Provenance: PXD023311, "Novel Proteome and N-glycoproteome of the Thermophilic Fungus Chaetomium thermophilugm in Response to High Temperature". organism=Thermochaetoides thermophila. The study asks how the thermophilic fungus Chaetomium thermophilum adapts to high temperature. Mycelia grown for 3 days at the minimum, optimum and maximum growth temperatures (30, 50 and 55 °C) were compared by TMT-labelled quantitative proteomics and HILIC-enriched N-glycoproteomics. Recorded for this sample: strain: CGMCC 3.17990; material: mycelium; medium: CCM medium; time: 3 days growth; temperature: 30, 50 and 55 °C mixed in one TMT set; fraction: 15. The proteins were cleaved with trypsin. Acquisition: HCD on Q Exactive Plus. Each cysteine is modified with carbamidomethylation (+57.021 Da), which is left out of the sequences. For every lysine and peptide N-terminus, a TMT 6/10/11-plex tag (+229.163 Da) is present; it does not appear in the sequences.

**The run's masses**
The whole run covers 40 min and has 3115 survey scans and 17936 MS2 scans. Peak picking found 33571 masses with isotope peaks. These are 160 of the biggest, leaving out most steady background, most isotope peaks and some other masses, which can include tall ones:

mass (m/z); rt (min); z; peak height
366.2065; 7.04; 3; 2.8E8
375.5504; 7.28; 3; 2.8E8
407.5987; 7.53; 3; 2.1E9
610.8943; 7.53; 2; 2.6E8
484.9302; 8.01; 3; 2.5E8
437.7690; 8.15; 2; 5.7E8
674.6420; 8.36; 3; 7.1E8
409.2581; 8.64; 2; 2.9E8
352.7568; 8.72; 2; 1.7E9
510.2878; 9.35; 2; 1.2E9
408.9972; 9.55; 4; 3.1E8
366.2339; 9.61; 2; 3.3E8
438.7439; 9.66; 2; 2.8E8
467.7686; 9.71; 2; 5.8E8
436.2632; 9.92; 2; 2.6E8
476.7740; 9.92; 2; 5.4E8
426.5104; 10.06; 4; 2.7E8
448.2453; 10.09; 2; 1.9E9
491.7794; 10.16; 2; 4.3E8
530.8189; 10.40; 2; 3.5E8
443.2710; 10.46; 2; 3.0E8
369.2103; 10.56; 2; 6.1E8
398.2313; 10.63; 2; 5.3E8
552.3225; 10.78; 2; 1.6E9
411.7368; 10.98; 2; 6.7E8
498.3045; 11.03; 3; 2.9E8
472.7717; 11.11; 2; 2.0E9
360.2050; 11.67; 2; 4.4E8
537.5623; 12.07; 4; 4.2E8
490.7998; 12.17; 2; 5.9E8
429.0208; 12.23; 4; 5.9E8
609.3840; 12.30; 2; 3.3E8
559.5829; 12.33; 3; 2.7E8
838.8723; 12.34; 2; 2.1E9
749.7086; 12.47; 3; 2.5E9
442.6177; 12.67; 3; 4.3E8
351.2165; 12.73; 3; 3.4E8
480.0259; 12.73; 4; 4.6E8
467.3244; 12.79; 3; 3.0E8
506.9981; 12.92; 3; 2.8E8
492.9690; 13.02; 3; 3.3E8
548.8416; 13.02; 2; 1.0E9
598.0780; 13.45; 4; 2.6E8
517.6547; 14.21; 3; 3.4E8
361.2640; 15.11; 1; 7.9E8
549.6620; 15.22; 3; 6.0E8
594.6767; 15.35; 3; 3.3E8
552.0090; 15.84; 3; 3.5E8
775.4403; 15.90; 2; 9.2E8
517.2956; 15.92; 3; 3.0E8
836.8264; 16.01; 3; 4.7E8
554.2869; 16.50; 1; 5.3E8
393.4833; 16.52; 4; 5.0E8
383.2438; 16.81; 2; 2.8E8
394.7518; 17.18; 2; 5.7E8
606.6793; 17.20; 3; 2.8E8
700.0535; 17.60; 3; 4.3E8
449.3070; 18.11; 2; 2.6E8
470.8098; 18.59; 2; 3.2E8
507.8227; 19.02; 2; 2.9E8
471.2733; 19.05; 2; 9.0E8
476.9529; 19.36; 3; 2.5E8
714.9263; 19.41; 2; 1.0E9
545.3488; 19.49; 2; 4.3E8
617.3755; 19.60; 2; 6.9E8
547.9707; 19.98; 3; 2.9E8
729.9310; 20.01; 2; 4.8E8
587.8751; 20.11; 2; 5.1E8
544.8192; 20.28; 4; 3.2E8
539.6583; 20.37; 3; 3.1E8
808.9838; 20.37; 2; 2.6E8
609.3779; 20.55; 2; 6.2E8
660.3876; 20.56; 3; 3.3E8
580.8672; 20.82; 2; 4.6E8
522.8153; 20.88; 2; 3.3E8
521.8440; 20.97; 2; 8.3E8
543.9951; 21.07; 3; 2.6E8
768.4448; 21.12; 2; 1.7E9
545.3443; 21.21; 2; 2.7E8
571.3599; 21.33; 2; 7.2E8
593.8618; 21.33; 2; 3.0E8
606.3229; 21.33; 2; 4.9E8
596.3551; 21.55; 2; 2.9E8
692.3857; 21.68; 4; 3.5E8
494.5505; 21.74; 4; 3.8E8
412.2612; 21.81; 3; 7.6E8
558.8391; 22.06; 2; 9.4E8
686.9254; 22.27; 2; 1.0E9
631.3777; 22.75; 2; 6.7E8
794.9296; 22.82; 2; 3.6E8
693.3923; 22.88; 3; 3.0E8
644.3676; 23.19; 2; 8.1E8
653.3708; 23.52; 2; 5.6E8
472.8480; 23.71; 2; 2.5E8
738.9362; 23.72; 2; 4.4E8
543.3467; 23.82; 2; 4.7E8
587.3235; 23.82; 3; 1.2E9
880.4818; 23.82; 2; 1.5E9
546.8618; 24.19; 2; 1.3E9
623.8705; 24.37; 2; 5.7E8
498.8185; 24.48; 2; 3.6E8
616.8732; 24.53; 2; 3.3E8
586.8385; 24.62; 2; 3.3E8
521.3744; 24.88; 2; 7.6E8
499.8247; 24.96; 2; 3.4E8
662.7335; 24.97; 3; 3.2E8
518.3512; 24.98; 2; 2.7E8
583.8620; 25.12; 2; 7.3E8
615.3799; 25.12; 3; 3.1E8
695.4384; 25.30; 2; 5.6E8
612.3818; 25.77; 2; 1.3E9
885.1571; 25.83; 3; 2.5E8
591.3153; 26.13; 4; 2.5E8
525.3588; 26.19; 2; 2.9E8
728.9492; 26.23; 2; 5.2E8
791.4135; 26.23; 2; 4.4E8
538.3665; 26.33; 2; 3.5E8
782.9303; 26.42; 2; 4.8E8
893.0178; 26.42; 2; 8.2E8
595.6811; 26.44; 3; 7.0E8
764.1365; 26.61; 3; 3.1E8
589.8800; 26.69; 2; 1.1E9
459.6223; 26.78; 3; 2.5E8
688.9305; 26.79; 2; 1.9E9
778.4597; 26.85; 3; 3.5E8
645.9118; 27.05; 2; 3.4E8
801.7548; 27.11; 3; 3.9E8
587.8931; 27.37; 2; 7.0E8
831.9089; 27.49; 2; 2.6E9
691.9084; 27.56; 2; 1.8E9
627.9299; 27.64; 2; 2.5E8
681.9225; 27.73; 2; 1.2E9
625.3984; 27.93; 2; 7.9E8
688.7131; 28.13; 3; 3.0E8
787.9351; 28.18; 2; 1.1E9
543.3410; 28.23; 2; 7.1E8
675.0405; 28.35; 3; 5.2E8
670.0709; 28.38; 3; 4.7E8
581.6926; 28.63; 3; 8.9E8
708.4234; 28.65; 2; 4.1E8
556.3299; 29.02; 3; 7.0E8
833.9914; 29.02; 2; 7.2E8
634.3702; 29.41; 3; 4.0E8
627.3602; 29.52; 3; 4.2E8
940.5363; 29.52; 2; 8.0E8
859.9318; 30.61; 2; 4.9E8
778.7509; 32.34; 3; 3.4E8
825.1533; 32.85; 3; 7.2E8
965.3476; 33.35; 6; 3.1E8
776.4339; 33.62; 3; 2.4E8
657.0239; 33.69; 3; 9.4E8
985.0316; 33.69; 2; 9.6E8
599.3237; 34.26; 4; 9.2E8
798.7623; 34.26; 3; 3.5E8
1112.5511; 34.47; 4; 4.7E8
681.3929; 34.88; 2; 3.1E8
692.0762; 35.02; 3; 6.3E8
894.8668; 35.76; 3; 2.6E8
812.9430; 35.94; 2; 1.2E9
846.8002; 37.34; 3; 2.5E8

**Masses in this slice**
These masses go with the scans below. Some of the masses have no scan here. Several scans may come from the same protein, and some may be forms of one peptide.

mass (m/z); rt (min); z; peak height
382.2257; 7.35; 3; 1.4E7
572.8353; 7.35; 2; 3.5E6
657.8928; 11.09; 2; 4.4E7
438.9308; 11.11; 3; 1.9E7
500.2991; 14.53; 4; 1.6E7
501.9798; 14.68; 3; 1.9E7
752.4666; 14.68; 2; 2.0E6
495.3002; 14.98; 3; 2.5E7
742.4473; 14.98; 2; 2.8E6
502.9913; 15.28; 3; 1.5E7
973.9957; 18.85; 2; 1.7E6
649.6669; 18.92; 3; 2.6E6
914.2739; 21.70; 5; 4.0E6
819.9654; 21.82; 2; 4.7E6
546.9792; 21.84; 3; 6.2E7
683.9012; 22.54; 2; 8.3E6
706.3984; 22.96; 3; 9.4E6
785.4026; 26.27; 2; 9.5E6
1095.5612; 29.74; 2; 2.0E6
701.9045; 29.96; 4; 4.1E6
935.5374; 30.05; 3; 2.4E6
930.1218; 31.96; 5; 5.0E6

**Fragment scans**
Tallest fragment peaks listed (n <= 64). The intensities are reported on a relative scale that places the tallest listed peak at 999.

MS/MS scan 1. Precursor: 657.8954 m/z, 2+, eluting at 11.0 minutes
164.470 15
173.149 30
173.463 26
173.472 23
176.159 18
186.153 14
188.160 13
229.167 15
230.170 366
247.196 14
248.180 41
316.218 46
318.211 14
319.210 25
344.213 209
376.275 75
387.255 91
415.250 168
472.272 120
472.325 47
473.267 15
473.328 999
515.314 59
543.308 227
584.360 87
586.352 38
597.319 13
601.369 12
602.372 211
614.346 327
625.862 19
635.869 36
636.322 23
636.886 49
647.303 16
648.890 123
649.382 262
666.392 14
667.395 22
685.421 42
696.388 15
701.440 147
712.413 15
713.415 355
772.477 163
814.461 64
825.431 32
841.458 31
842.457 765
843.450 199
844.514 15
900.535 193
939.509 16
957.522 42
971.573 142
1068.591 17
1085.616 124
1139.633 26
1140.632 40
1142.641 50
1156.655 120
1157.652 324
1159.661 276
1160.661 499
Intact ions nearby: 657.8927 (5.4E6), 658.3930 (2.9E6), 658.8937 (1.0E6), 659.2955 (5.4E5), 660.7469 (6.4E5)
Matched peaks: 230.170 -> intact tag; 316.218 -> a1; 344.213 -> b1; 376.275 -> y1; 387.255 -> a2; 415.250 -> b2; 472.272 -> b3; 473.328 -> y2; 515.314 -> a4; 543.308 -> b4; 584.360 -> y3-H2O; 586.352 -> a5; 597.319 -> b5-NH3; 602.372 -> y3; 614.346 -> b5; 648.890 -> p-H2O^2+; 649.382 -> p-NH3^2+; 685.421 -> a6; 696.388 -> b6-NH3; 701.440 -> y4; 713.415 -> b6; 772.477 -> y5; 814.461 -> a7; 825.431 -> b7-NH3; 842.457 -> b7; 900.535 -> y7; 939.509 -> b8; 971.573 -> y8
Assignment: NAGAAVEPK (0.90)

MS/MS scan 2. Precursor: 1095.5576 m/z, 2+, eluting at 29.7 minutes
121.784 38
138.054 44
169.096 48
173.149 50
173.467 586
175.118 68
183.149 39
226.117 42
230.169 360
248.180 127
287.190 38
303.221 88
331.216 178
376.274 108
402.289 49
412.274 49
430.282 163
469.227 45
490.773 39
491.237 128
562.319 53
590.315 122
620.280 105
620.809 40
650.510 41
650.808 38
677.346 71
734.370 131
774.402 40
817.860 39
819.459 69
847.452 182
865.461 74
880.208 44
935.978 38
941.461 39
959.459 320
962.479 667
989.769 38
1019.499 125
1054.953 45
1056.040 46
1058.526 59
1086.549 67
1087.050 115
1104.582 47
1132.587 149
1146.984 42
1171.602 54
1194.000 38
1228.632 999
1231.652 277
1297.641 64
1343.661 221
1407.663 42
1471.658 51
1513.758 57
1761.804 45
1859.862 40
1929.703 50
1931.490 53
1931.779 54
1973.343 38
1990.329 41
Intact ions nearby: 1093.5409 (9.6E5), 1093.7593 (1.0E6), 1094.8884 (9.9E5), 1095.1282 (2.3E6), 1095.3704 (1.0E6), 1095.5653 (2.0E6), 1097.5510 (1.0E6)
Matched peaks: 175.118 -> y1; 230.169 -> intact tag; 303.221 -> a1; 331.216 -> b1; 402.289 -> a2; 412.274 -> b2-H2O; 430.282 -> b2; 469.227 -> internal PLEE; 491.237 -> y4; 562.319 -> a3; 590.315 -> b3; 620.280 -> y5; 677.346 -> b4; 734.370 -> b5; 819.459 -> a6; 847.452 -> b6; 959.459 -> y8; 962.479 -> b7; 1019.499 -> b8; 1058.526 -> y9; 1086.549 -> p-H2O^2+; 1087.050 -> p-NH3^2+; 1104.582 -> a9; 1132.587 -> b9; 1171.602 -> y10; 1228.632 -> y11; 1231.652 -> b10; 1343.661 -> y12; 1513.758 -> y14
Assignment: TVCSGLN[Deamidated]GLVPLEEMQGR (0.99)

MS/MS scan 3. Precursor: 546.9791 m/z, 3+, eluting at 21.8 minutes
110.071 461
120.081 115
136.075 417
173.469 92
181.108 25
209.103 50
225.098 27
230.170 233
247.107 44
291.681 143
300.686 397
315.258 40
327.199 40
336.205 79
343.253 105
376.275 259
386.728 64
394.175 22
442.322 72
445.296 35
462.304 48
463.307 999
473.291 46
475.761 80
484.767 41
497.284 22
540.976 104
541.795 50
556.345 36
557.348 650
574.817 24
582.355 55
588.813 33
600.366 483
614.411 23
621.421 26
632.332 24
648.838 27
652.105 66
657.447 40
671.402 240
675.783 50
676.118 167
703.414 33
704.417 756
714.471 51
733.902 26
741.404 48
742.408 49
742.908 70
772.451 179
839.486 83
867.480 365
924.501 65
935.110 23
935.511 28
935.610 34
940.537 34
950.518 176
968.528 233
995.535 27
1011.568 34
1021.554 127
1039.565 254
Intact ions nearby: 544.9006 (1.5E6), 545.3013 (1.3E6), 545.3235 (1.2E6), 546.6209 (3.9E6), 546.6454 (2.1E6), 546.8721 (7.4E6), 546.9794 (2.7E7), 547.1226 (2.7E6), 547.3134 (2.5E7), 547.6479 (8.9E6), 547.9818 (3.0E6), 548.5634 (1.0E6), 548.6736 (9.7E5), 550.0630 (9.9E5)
Matched peaks: 110.071 -> imm H; 120.081 -> imm F; 136.075 -> imm Y; 181.108 -> internal AH-CO; 209.103 -> internal AH; 225.098 -> internal HS; 230.170 -> intact tag; 291.681 -> y3-H2O^2+; 300.686 -> y3^2+; 315.258 -> a1; 327.199 -> y4-H2O^2+; 336.205 -> y4^2+; 343.253 -> b1; 376.275 -> y1; 386.728 -> y5^2+; 442.322 -> b2; 445.296 -> y2-H2O; 463.307 -> y2; 540.976 -> p-H2O^3+; 541.795 -> y7^2+; 557.348 -> b3; 582.355 -> y3-H2O; 588.813 -> b8^2+; 600.366 -> y3; 632.332 -> b9^2+; 648.838 -> y9^2+; 671.402 -> y4; 704.417 -> b4; 772.451 -> y5; 839.486 -> a5; 867.480 -> b5; 935.511 -> y6; 940.537 -> a6; 950.518 -> b6-H2O; 968.528 -> b6; 1011.568 -> a7; 1021.554 -> b7-H2O; 1039.565 -> b7
Assignment: IVDFYTAHSK (0.99)

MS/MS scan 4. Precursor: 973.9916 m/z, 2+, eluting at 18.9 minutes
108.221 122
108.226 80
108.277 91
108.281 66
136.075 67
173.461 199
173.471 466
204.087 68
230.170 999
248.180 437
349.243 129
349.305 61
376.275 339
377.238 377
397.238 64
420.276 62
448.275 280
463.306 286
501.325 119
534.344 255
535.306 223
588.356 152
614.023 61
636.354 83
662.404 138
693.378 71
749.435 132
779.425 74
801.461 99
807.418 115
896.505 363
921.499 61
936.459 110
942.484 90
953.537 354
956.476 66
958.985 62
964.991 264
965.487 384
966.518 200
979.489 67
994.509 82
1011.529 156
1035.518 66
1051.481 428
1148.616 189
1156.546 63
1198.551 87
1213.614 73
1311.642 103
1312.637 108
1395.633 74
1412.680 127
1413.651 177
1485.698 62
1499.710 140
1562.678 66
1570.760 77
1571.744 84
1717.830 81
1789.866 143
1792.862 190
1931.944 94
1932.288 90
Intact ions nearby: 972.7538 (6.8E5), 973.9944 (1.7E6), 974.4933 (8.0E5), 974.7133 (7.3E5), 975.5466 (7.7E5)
Matched peaks: 230.170 -> intact tag; 349.243 -> a1; 376.275 -> y1; 377.238 -> b1; 420.276 -> a2; 448.275 -> b2; 463.306 -> y2; 534.344 -> y3; 535.306 -> b3; 636.354 -> b4; 662.404 -> y4; 693.378 -> b5; 749.435 -> y5; 779.425 -> a6; 807.418 -> b6; 896.505 -> y6; 936.459 -> b7; 964.991 -> p-H2O^2+; 965.487 -> p-NH3^2+; 994.509 -> y7-NH3; 1011.529 -> y7; 1051.481 -> b8; 1198.551 -> b9; 1311.642 -> y10; 1312.637 -> y10 isotope; 1395.633 -> b11-H2O; 1412.680 -> y11; 1413.651 -> b11; 1499.710 -> y12; 1570.760 -> y13
Assignment: FASTGNEDFSQASK (0.99)

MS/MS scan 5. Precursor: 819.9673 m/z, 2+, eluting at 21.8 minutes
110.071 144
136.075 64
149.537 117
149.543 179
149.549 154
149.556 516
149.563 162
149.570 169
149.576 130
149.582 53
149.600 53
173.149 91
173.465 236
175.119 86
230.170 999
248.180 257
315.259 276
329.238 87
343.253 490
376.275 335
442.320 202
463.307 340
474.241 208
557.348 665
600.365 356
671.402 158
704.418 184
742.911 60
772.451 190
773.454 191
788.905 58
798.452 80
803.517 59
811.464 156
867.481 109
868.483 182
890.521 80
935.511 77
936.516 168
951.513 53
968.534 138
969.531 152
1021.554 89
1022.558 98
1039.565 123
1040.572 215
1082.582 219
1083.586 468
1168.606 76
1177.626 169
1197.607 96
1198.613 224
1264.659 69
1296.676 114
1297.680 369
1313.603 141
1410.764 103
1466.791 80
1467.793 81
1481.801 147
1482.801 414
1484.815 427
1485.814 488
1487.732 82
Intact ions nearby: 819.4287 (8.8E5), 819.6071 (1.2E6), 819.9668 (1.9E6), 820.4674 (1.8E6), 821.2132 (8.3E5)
The same neutral mass as scan 3, at another charge and at about the same time. Shared peaks include that scan's b6, b7, y1, y2, y3, y4, y5 and y6.
Matched peaks: 110.071 -> imm H; 136.075 -> imm Y; 230.170 -> intact tag; 315.259 -> a1; 343.253 -> b1; 376.275 -> y1; 442.320 -> b2; 463.307 -> y2; 557.348 -> b3; 600.365 -> y3; 671.402 -> y4; 704.418 -> b4; 772.451 -> y5; 773.454 -> y5 isotope; 867.481 -> b5; 935.511 -> y6; 968.534 -> b6; 969.531 -> b6 isotope; 1021.554 -> b7-H2O; 1022.558 -> b7-H2O isotope; 1039.565 -> b7; 1082.582 -> y7; 1197.607 -> y8; 1296.676 -> y9
Assignment: IVDFYTAHSK (0.99)

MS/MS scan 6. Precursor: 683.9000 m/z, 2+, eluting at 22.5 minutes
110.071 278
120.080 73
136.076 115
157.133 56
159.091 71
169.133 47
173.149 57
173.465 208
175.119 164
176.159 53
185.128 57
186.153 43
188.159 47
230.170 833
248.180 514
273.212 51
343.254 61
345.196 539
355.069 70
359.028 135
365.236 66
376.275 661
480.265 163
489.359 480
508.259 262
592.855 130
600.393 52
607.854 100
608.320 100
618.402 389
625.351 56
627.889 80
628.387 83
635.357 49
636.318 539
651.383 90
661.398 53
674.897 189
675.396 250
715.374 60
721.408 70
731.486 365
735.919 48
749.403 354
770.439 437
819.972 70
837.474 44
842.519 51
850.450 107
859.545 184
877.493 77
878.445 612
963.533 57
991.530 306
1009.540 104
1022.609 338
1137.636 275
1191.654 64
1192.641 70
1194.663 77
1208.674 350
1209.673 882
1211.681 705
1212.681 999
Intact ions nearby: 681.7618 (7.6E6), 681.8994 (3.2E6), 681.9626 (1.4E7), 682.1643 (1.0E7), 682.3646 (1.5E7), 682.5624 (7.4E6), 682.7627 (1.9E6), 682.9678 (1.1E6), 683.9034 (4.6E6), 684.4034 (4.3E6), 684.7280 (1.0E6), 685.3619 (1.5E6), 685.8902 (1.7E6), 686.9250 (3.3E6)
Matched peaks: 136.076 -> imm Y; 230.170 -> intact tag; 345.196 -> b1; 376.275 -> y1; 480.265 -> a2; 489.359 -> y2; 508.259 -> b2; 600.393 -> y3-H2O; 608.320 -> a3; 618.402 -> y3; 636.318 -> b3; 674.897 -> p-H2O^2+; 675.396 -> p-H2O^2+ isotope; 721.408 -> a4; 731.486 -> y4; 749.403 -> b4; 842.519 -> y5-NH3; 850.450 -> a5; 859.545 -> y5; 878.445 -> b5; 963.533 -> a6; 991.530 -> b6; 1022.609 -> y6
Assignment: DYQLELK (0.99)

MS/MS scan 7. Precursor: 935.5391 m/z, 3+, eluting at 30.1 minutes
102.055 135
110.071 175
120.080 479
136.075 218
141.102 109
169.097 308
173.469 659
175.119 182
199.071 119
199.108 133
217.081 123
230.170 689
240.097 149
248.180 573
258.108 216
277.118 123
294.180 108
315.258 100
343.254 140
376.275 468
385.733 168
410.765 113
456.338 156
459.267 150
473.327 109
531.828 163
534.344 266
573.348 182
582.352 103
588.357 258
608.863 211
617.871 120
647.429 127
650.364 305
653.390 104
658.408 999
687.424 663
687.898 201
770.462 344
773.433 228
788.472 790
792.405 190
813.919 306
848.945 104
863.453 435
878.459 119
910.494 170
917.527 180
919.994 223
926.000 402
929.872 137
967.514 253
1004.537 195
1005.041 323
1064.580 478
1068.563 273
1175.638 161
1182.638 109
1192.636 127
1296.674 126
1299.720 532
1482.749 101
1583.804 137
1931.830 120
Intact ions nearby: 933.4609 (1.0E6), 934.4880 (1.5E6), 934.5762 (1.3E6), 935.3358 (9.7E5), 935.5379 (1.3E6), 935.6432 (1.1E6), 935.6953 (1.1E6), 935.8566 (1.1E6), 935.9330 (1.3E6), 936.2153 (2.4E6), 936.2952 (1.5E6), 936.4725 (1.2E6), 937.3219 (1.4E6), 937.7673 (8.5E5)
Matched peaks: 102.055 -> imm E; 110.071 -> imm H; 175.119 -> y1; 230.170 -> intact tag; 315.258 -> a1; 343.254 -> b1; 410.765 -> b5^2+; 456.338 -> b2; 531.828 -> b7^2+; 573.348 -> b8-H2O^2+; 582.352 -> b8^2+; 608.863 -> b9-H2O^2+; 617.871 -> b9^2+; 650.364 -> y9^2+; 653.390 -> b10^2+; 687.898 -> b11-H2O^2+; 1299.720 -> y9
Assignment: LIHNIIETAASIPEGQNELKR (0.90)

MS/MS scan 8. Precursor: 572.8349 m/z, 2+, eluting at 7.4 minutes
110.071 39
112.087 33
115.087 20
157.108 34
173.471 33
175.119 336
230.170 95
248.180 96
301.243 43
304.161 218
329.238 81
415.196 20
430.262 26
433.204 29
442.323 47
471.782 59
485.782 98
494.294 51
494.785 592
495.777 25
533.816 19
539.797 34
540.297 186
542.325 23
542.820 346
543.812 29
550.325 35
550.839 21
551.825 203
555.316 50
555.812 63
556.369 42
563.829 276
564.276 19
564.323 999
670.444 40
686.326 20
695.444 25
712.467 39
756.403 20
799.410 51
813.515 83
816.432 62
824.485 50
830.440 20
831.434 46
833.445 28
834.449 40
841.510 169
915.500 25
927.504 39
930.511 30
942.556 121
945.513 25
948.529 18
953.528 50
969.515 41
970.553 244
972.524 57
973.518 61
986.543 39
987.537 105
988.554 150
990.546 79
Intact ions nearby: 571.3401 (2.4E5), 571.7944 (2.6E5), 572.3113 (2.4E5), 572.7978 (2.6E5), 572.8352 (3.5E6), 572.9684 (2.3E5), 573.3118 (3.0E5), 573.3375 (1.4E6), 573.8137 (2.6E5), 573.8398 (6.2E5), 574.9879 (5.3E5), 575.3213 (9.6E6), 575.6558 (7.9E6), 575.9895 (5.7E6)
Matched peaks: 112.087 -> imm R-NH3; 157.108 -> y1-H2O; 175.119 -> y1; 230.170 -> intact tag; 301.243 -> a1; 304.161 -> y2; 329.238 -> b1; 415.196 -> y3-H2O; 433.204 -> y3; 442.323 -> b2; 485.782 -> b6^2+; 556.369 -> b3; 563.829 -> p-H2O^2+; 564.323 -> p-NH3^2+; 686.326 -> y5-NH3; 695.444 -> b4-NH3; 712.467 -> b4; 799.410 -> y6-NH3; 813.515 -> a5; 816.432 -> y6; 824.485 -> b5-NH3; 841.510 -> b5; 942.556 -> a6; 953.528 -> b6-NH3; 970.553 -> b6
Assignment: VINREER (0.99)

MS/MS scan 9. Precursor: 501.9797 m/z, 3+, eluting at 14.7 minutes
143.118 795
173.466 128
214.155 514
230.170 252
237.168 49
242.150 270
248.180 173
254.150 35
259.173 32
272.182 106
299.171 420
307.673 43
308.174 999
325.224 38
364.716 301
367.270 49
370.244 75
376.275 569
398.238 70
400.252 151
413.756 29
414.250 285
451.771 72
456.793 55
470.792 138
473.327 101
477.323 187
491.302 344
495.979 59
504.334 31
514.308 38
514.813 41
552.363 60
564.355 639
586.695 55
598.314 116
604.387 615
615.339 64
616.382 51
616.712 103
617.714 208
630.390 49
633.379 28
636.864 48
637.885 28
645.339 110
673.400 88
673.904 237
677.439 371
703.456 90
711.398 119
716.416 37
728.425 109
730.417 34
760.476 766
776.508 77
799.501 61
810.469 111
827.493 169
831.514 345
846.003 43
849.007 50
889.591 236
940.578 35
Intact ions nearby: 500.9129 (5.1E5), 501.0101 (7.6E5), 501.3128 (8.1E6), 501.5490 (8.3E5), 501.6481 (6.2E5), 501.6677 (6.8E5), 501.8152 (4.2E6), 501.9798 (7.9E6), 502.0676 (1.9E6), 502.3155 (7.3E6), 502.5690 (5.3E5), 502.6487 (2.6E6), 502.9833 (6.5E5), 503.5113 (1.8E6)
Matched peaks: 230.170 -> intact tag; 242.150 -> b2-NH3^2+; 299.171 -> b3-H2O^2+; 308.174 -> b3^2+; 364.716 -> b4^2+; 376.275 -> y1; 414.250 -> b5^2+; 470.792 -> b6^2+; 477.323 -> y2; 495.979 -> p-H2O^3+; 514.308 -> b7^2+; 514.813 -> b7^2+ isotope; 564.355 -> y3; 598.314 -> b3-NH3; 615.339 -> b3; 677.439 -> y4; 711.398 -> b4-NH3; 728.425 -> b4; 776.508 -> y5; 799.501 -> a5; 810.469 -> b5-NH3; 827.493 -> b5; 889.591 -> y6; 940.578 -> b6
Assignment: RNDLVISTK (0.99)

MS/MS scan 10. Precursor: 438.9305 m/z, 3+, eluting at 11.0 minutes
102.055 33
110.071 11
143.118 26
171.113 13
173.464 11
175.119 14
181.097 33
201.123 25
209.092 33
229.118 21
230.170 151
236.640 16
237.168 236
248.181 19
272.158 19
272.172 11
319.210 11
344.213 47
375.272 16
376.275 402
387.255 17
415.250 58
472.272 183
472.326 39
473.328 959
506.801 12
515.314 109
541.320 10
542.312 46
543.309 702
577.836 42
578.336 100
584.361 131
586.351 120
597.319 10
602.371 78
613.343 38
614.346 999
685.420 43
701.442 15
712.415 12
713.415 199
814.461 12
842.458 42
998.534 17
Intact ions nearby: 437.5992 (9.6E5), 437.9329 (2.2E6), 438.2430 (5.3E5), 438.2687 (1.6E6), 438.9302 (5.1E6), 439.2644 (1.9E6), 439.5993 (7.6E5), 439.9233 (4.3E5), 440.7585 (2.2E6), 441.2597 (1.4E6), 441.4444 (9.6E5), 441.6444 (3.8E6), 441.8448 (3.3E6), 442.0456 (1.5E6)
The same neutral mass as scan 1, in a different charge state and at about the same time. Recurring here: scan 1's b4, b5, b6, b7, y1, y2, y3 and y4.
Matched peaks: 102.055 -> imm E; 143.118 -> internal AV-CO; 171.113 -> internal AV; 201.123 -> internal VE-CO; 229.118 -> internal VE; 230.170 -> intact tag; 237.168 -> y2^2+; 344.213 -> b1; 376.275 -> y1; 387.255 -> a2; 415.250 -> b2; 472.272 -> b3; 473.328 -> y2; 515.314 -> a4; 543.309 -> b4; 584.361 -> y3-H2O; 586.351 -> a5; 597.319 -> b5-NH3; 602.371 -> y3; 614.346 -> b5; 685.420 -> a6; 701.442 -> y4; 713.415 -> b6; 814.461 -> a7; 842.458 -> b7
Assignment: NAGAAVEPK (0.99)

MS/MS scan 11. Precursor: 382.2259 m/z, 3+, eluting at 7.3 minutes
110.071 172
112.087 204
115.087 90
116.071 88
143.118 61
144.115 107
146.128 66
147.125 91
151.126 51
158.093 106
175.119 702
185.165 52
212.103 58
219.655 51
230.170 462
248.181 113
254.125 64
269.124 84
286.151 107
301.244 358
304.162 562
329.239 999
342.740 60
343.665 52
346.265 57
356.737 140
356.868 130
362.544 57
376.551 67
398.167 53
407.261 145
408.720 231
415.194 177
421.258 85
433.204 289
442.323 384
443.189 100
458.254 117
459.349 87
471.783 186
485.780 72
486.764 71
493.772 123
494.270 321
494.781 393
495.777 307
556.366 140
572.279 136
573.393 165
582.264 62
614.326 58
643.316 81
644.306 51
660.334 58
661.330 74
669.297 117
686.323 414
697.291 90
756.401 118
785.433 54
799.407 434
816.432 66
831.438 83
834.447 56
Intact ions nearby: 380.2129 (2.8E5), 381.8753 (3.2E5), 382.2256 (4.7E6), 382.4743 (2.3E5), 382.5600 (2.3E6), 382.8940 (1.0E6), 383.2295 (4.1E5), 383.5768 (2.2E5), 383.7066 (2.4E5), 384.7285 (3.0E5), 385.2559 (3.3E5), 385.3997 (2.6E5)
Same neutral mass as scan 8, in a different charge state and at about the same time. The peaks in common include that scan's b1, b2, b3, b6^2+, y1, y2, y3 and y6.
Matched peaks: 112.087 -> imm R-NH3; 158.093 -> y1-NH3; 175.119 -> y1; 230.170 -> intact tag; 286.151 -> y2-H2O; 301.244 -> a1; 304.162 -> y2; 329.239 -> b1; 343.665 -> y5-NH3^2+; 356.737 -> b4^2+; 376.551 -> p-NH3^3+; 408.720 -> y6^2+; 415.194 -> y3-H2O; 421.258 -> b5^2+; 433.204 -> y3; 442.323 -> b2; 485.780 -> b6^2+; 556.366 -> b3; 572.279 -> y4-NH3; 686.323 -> y5-NH3; 799.407 -> y6-NH3; 816.432 -> y6
Assignment: VINREER (0.99)

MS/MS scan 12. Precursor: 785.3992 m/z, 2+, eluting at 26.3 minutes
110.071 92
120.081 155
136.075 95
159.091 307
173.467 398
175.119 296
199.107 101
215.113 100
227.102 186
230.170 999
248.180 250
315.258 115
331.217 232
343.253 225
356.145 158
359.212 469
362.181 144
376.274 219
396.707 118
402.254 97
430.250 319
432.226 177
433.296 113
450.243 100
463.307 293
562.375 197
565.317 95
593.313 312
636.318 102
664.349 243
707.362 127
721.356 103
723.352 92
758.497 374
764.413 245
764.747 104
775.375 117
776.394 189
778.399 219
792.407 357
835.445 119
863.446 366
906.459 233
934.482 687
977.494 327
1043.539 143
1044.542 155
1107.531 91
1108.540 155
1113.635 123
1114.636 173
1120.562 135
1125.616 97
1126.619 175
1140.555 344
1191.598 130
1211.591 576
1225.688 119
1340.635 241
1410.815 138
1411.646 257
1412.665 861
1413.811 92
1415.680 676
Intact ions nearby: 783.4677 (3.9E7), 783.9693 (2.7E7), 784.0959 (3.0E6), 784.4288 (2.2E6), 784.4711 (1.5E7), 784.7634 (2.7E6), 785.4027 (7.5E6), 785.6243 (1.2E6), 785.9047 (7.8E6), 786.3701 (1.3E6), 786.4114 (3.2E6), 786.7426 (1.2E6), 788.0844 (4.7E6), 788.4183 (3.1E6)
Matched peaks: 120.081 -> imm F; 136.075 -> imm Y; 159.091 -> imm W; 175.119 -> y1; 215.113 -> y2-NH3; 230.170 -> intact tag; 331.217 -> a1; 359.212 -> b1; 362.181 -> y3-NH3; 402.254 -> a2; 430.250 -> b2; 450.243 -> y4; 565.317 -> a3; 593.313 -> b3; 636.318 -> y5; 664.349 -> b4; 707.362 -> y6; 764.413 -> a5; 775.375 -> b5-NH3; 776.394 -> p-H2O^2+; 778.399 -> y7; 792.407 -> b5; 835.445 -> a6; 863.446 -> b6; 906.459 -> y8; 934.482 -> b7; 977.494 -> y9; 1120.562 -> b8; 1140.555 -> y10; 1191.598 -> b9; 1211.591 -> y11
Assignment: EAYAQAAWAFGR (0.99)

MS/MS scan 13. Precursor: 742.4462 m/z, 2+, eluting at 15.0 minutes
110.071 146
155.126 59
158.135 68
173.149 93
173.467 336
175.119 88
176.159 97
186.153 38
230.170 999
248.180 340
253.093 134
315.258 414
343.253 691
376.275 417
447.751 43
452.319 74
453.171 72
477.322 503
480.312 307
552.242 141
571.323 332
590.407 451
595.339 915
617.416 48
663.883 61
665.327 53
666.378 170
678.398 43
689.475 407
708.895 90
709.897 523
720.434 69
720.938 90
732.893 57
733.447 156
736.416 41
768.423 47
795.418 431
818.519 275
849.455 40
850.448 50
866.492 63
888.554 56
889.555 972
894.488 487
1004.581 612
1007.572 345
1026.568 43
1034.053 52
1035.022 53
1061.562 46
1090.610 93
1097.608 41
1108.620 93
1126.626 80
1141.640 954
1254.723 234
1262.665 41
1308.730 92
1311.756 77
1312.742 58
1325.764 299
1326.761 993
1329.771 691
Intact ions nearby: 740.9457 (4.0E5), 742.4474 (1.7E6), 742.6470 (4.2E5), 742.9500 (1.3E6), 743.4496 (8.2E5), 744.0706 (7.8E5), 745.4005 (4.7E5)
Matched peaks: 110.071 -> imm H; 230.170 -> intact tag; 253.093 -> internal HD; 315.258 -> a1; 343.253 -> b1; 376.275 -> y1; 447.751 -> b6^2+; 452.319 -> a2; 453.171 -> internal HDAE; 477.322 -> y2; 480.312 -> b2; 571.323 -> y8^2+; 590.407 -> y3; 595.339 -> b3; 666.378 -> b4; 689.475 -> y4; 733.447 -> p-H2O^2+; 795.418 -> b5; 818.519 -> y5; 866.492 -> a6; 889.555 -> y6; 894.488 -> b6; 1004.581 -> y7; 1007.572 -> b7; 1090.610 -> b8-H2O; 1108.620 -> b8; 1141.640 -> y8
Assignment: IHDAEVITK (0.99)

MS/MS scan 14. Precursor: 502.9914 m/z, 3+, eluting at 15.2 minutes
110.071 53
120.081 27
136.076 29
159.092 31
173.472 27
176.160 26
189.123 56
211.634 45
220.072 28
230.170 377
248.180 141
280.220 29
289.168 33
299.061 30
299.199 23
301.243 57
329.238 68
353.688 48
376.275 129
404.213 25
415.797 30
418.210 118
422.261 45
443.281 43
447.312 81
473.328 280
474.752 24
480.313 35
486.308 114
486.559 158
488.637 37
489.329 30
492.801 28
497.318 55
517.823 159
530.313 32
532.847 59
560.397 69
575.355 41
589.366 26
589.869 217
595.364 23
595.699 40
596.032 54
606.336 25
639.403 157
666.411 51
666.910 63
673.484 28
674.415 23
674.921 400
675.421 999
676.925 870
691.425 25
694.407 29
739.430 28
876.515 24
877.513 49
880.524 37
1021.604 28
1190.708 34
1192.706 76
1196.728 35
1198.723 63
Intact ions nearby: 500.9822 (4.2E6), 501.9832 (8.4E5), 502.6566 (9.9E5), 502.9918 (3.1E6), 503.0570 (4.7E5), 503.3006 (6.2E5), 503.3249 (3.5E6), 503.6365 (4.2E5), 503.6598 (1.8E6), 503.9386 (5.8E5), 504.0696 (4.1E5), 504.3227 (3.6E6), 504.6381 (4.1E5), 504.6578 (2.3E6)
Matched peaks: 120.081 -> imm F; 230.170 -> intact tag; 301.243 -> a1; 329.238 -> b1; 376.275 -> y1; 415.797 -> y3^2+; 443.281 -> b2; 473.328 -> y2; 489.329 -> y4^2+; 497.318 -> p-NH3^3+; 517.823 -> b5^2+; 530.313 -> b3; 532.847 -> y5^2+; 589.869 -> y6^2+
Assignment: VNSFKPK (0.99)

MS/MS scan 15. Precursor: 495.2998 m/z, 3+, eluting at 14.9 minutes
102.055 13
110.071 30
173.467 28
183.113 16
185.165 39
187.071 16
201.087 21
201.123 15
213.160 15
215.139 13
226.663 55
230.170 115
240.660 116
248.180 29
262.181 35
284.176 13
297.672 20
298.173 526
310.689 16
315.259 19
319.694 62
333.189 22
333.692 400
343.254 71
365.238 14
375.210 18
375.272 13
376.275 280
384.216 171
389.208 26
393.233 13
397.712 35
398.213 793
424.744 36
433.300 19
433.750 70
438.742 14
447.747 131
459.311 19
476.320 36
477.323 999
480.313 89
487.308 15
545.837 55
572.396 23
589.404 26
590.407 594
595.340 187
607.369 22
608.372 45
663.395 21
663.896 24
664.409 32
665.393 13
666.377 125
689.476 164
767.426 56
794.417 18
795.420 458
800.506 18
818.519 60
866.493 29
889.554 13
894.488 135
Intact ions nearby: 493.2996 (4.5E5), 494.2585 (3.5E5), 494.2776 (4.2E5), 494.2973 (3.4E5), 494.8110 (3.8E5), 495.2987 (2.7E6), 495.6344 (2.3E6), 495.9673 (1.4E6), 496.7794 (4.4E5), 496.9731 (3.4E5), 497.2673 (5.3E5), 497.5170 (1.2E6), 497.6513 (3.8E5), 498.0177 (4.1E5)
Same neutral mass as scan 13, in a different charge state and at about the same time. The peaks in common include that scan's b6, b6^2+, y1, y2, y3, y4, y5 and y6.
Matched peaks: 102.055 -> imm E; 110.071 -> imm H; 185.165 -> internal VI-CO; 187.071 -> internal DA; 201.087 -> internal AE; 213.160 -> internal VI; 215.139 -> internal IT; 230.170 -> intact tag; 240.660 -> b2^2+; 298.173 -> b3^2+; 315.259 -> a1; 333.692 -> b4^2+; 343.254 -> b1; 376.275 -> y1; 389.208 -> b5-H2O^2+; 398.213 -> b5^2+; 438.742 -> b6-H2O^2+; 447.747 -> b6^2+; 459.311 -> y2-H2O; 477.323 -> y2; 480.313 -> b2; 572.396 -> y3-H2O; 590.407 -> y3; 595.340 -> b3; 666.377 -> b4; 689.476 -> y4; 767.426 -> a5; 795.420 -> b5; 800.506 -> y5-H2O; 818.519 -> y5; 866.493 -> a6; 889.554 -> y6; 894.488 -> b6
Assignment: IHDAEVITK (0.99)

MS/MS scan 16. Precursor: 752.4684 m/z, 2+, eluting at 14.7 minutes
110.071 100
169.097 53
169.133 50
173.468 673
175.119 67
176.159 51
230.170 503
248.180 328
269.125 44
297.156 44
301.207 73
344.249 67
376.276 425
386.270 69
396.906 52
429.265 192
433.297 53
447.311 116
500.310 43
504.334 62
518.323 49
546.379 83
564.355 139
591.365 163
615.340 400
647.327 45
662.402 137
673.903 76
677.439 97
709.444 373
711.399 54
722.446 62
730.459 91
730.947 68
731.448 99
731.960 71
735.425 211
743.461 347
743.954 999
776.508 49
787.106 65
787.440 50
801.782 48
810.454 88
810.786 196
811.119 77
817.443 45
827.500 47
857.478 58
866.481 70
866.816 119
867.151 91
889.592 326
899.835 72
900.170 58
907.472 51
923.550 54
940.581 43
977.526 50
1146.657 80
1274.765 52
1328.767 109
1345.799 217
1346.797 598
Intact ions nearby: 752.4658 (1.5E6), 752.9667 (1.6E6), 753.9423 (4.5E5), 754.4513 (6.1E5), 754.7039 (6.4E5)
Same neutral mass as scan 9, at another charge and at about the same time. Shared peaks include scan 9's b3, b5, b6, y1, y3, y4, y5 and y6.
Matched peaks: 230.170 -> intact tag; 376.276 -> y1; 386.270 -> b1; 500.310 -> b2; 564.355 -> y3; 615.340 -> b3; 677.439 -> y4; 711.399 -> b4-NH3; 743.461 -> p-H2O^2+; 743.954 -> p-NH3^2+; 776.508 -> y5; 827.500 -> b5; 889.592 -> y6; 923.550 -> b6-NH3; 940.581 -> b6
Assignment: RNDLVISTK (0.99)

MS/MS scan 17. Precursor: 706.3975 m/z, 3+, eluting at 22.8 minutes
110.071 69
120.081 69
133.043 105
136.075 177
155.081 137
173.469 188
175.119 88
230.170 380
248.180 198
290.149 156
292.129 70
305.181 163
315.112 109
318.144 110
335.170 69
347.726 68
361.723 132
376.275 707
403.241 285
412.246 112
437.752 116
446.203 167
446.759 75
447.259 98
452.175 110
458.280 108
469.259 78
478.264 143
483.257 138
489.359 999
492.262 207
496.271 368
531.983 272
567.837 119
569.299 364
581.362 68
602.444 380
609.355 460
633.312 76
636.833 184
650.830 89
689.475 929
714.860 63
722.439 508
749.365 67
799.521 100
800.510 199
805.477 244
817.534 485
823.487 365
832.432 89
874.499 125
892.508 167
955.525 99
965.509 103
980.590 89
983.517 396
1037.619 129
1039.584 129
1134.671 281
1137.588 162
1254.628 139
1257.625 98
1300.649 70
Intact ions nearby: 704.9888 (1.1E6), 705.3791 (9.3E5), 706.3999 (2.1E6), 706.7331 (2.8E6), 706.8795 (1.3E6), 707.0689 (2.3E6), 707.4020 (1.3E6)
Matched peaks: 110.071 -> imm H; 133.043 -> imm C(cam); 136.075 -> imm Y; 155.081 -> internal PG; 230.170 -> intact tag; 292.129 -> internal YQ; 305.181 -> b3^2+; 315.112 -> internal CPG; 318.144 -> internal PGY; 361.723 -> b4^2+; 376.275 -> y1; 403.241 -> b5-H2O^2+; 412.246 -> b5^2+; 446.203 -> internal PGYQ; 478.264 -> b2-H2O; 483.257 -> b6-H2O^2+; 489.359 -> y2; 492.262 -> b6^2+; 496.271 -> b2; 567.837 -> y8^2+; 569.299 -> b8^2+; 581.362 -> a3; 602.444 -> y3; 609.355 -> b3; 650.830 -> b9^2+; 689.475 -> y4; 714.860 -> b10^2+; 722.439 -> b4; 749.365 -> b11-H2O^2+; 799.521 -> y5-H2O; 800.510 -> y5-NH3; 805.477 -> b5-H2O; 817.534 -> y5; 823.487 -> b5; 955.525 -> a6; 965.509 -> b6-H2O; 980.590 -> y6; 983.517 -> b6; 1037.619 -> y7; 1134.671 -> y8; 1137.588 -> b8; 1300.649 -> b9
Assignment: EHLLTCPGYQSILK (0.99)

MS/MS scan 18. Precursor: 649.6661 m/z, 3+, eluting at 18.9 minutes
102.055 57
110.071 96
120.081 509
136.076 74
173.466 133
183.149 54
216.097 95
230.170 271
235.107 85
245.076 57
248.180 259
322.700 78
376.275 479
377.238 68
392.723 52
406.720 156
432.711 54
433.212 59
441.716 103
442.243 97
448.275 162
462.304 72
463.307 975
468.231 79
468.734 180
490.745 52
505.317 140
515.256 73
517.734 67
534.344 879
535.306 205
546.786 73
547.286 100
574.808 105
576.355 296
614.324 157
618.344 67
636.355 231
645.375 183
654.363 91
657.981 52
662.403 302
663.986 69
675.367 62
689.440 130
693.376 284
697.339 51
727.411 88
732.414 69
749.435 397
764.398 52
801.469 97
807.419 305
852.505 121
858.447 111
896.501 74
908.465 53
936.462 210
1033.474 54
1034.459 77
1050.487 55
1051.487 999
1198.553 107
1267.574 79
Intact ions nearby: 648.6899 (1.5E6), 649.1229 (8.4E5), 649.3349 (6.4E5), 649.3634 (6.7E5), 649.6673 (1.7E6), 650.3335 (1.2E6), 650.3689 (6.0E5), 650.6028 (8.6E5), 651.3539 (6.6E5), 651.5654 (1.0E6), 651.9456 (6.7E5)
Same neutral mass as scan 4, at another charge and at about the same time. Shared peaks include that scan's b8, b9, y1, y2, y3, y4, y5 and y6.
Matched peaks: 102.055 -> imm E; 120.081 -> imm F; 216.097 -> internal SQ; 230.170 -> intact tag; 235.107 -> internal FS; 245.076 -> internal ED; 322.700 -> y4-H2O^2+; 376.275 -> y1; 377.238 -> b1; 448.275 -> b2; 463.307 -> y2; 534.344 -> y3; 535.306 -> b3; 618.344 -> b4-H2O; 636.355 -> b4; 645.375 -> y4-NH3; 662.403 -> y4; 675.367 -> b5-H2O; 693.376 -> b5; 732.414 -> y5-NH3; 749.435 -> y5; 807.419 -> b6; 896.501 -> y6; 908.465 -> a7; 936.462 -> b7; 1033.474 -> b8-H2O; 1034.459 -> b8-NH3; 1051.487 -> b8; 1198.553 -> b9; 1267.574 -> b10-H2O
Assignment: FASTGNEDFSQASK (0.99)

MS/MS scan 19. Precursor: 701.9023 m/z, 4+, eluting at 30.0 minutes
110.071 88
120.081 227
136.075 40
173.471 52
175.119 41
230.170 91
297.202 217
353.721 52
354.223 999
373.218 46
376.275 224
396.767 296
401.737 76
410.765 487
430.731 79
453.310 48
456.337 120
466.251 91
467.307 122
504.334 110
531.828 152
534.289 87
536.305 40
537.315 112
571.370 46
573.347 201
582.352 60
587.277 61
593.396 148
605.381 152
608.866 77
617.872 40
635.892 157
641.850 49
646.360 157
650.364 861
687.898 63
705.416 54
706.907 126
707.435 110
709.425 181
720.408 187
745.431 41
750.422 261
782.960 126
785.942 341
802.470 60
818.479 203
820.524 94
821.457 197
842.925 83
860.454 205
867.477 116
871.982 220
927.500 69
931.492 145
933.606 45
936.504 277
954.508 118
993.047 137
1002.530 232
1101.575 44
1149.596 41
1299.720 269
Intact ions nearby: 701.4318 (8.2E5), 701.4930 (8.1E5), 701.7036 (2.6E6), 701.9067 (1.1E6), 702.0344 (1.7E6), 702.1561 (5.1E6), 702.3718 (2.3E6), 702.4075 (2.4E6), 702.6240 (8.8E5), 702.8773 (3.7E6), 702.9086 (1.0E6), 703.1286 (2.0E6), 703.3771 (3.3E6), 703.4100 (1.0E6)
The same neutral mass as scan 7, at another charge and at about the same time. Shared peaks include that scan's b2, b5^2+, b7^2+, b8^2+, b9^2+, y1, y9 and y9^2+.
Matched peaks: 110.071 -> imm H; 175.119 -> y1; 230.170 -> intact tag; 297.202 -> b3^2+; 354.223 -> b4^2+; 410.765 -> b5^2+; 456.337 -> b2; 467.307 -> b6^2+; 531.828 -> b7^2+; 537.315 -> y7^2+; 573.347 -> b8-H2O^2+; 582.352 -> b8^2+; 593.396 -> b3; 608.866 -> b9-H2O^2+; 617.872 -> b9^2+; 641.850 -> y9-NH3^2+; 650.364 -> y9^2+; 687.898 -> b11-H2O^2+; 706.907 -> y10^2+; 707.435 -> b4; 750.422 -> y11^2+; 785.942 -> y12^2+; 820.524 -> b5; 821.457 -> y13^2+; 871.982 -> y14^2+; 927.500 -> y15-H2O^2+; 933.606 -> b6; 936.504 -> y15^2+; 993.047 -> y16^2+; 1299.720 -> y9
Assignment: LIHNIIETAASIPEGQNELKR (0.99)
Further peaks fit a co-eluting peptide: VSTEVDAAFSFDTQK [z=3] - 376.275 -> y1; 504.334 -> y2; 605.381 -> y3; 646.360 -> b4; 720.408 -> y4; 745.431 -> b5; 860.454 -> b6; 867.477 -> y5; 931.492 -> b7; 954.508 -> y6; 1002.530 -> b8; 1101.575 -> y7; 1149.596 -> b9

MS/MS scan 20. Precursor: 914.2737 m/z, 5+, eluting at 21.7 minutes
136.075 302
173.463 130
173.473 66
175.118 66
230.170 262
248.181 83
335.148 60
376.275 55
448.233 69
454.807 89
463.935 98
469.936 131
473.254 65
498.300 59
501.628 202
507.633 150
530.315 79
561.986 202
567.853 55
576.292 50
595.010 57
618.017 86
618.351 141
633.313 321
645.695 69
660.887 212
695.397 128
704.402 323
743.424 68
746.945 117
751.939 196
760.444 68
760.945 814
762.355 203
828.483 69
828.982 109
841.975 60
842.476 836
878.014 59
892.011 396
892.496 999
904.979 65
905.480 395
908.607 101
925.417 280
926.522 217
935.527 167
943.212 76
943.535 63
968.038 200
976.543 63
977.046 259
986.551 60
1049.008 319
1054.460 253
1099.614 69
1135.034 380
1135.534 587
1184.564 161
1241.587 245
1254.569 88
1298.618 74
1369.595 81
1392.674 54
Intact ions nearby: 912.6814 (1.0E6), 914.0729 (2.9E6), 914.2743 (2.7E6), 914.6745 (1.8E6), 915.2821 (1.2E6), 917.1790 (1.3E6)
Matched peaks: 136.075 -> imm Y; 175.118 -> y1; 230.170 -> intact tag; 335.148 -> y2; 448.233 -> y3; 454.807 -> b4^2+; 469.936 -> b9^3+; 507.633 -> b10^3+; 530.315 -> internal GDK; 561.986 -> b11^3+; 567.853 -> b6^2+; 576.292 -> y4; 595.010 -> b12^3+; 633.313 -> y5; 660.887 -> b8^2+; 695.397 -> b15^3+; 704.402 -> b9^2+; 751.939 -> b10-H2O^2+; 760.945 -> b10^2+; 762.355 -> y6; 842.476 -> b11^2+; 892.011 -> b12^2+; 908.607 -> b4; 925.417 -> y7; 926.522 -> b13-H2O^2+; 935.527 -> b13^2+; 977.046 -> b14-H2O^2+; 1049.008 -> y16^2+; 1054.460 -> y8; 1099.614 -> b16^2+; 1135.034 -> y18^2+; 1135.534 -> y18^2+ isotope; 1184.564 -> y19^2+; 1241.587 -> y20^2+; 1254.569 -> y10; 1369.595 -> y11
Assignment: AIKHPEADSLYVSTINVGDKPGTDDTVEYEGQICR isolated at M+2 (0.98)

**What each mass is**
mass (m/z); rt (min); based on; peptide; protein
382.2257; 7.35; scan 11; VINREER; Endoplasmic reticulum-Golgi intermediate compartment protein (G0SBS5)
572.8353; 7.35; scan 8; VINREER; Endoplasmic reticulum-Golgi intermediate compartment protein (G0SBS5)
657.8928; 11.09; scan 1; NAGAAVEPK; Putative tRNA-binding protein (G0S6Y9)
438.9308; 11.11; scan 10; NAGAAVEPK; Putative tRNA-binding protein (G0S6Y9)
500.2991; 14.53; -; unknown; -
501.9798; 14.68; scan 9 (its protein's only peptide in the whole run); RNDLVISTK; Putative voltage-gated protein (G0SEH4) (rests on one peptide)
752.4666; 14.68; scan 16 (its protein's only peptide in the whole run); RNDLVISTK; Putative voltage-gated protein (G0SEH4) (rests on one peptide)
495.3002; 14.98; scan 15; IHDAEVITK; FAD-binding domain-containing protein (G0S5K6)
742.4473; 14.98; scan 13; IHDAEVITK; FAD-binding domain-containing protein (G0S5K6)
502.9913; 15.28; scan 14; VNSFKPK; FAD-binding domain-containing protein (G0S5K6)
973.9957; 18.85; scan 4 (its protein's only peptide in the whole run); FASTGNEDFSQASK; Splicing factor Cactin (G0SI28) (rests on one peptide)
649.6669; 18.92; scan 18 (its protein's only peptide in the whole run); FASTGNEDFSQASK; Splicing factor Cactin (G0SI28) (rests on one peptide)
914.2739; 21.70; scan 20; AIKHPEADSLYVSTINVGDKPGTDDTVEYEGQICR isolated at M+2; Putative tRNA-binding protein (G0S6Y9)
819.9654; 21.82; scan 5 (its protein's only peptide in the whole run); IVDFYTAHSK; RNA recognition motif-containing protein (G0S940) (rests on one peptide)
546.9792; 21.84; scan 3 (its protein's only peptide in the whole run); IVDFYTAHSK; RNA recognition motif-containing protein (G0S940) (rests on one peptide)
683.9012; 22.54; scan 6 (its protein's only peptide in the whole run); DYQLELK; Arrestin-like N-terminal domain-containing protein (G0SEH6) (rests on one peptide)
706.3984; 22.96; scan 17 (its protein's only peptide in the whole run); EHLLTCPGYQSILK; Uncharacterized protein (G0SC49) (rests on one peptide)
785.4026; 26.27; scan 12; EAYAQAAWAFGR; Endoplasmic reticulum-Golgi intermediate compartment protein (G0SBS5)
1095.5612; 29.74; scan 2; TVCSGLN[Deamidated]GLVPLEEMQGR; Putative tRNA-binding protein (G0S6Y9)
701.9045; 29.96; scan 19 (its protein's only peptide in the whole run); LIHNIIETAASIPEGQNELKR; Branchpoint-bridging protein (G0SH06) (rests on one peptide)
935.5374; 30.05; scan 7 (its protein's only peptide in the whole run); LIHNIIETAASIPEGQNELKR; Branchpoint-bridging protein (G0SH06) (rests on one peptide)
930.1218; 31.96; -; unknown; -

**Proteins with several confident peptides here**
- Scans 1, 2, 10 and 20: 3 peptides of Putative tRNA-binding protein (CTHT_0035530, G0S6Y9, Chaetomium thermophilum). These scans cover residues 162-170 and 226-278 of its 406 residues.
- Scans 8, 11 and 12: 2 peptides of Endoplasmic reticulum-Golgi intermediate compartment protein (CTHT_0054620, G0SBS5, Chaetomium thermophilum). These scans cover residues 166-177 and 386-392 of its 436 residues.
- Scans 13, 14 and 15: 2 peptides of FAD-binding domain-containing protein (CTHT_0033290, G0S5K6, Chaetomium thermophilum). These scans cover residues 138-144 and 351-359 of its 443 residues.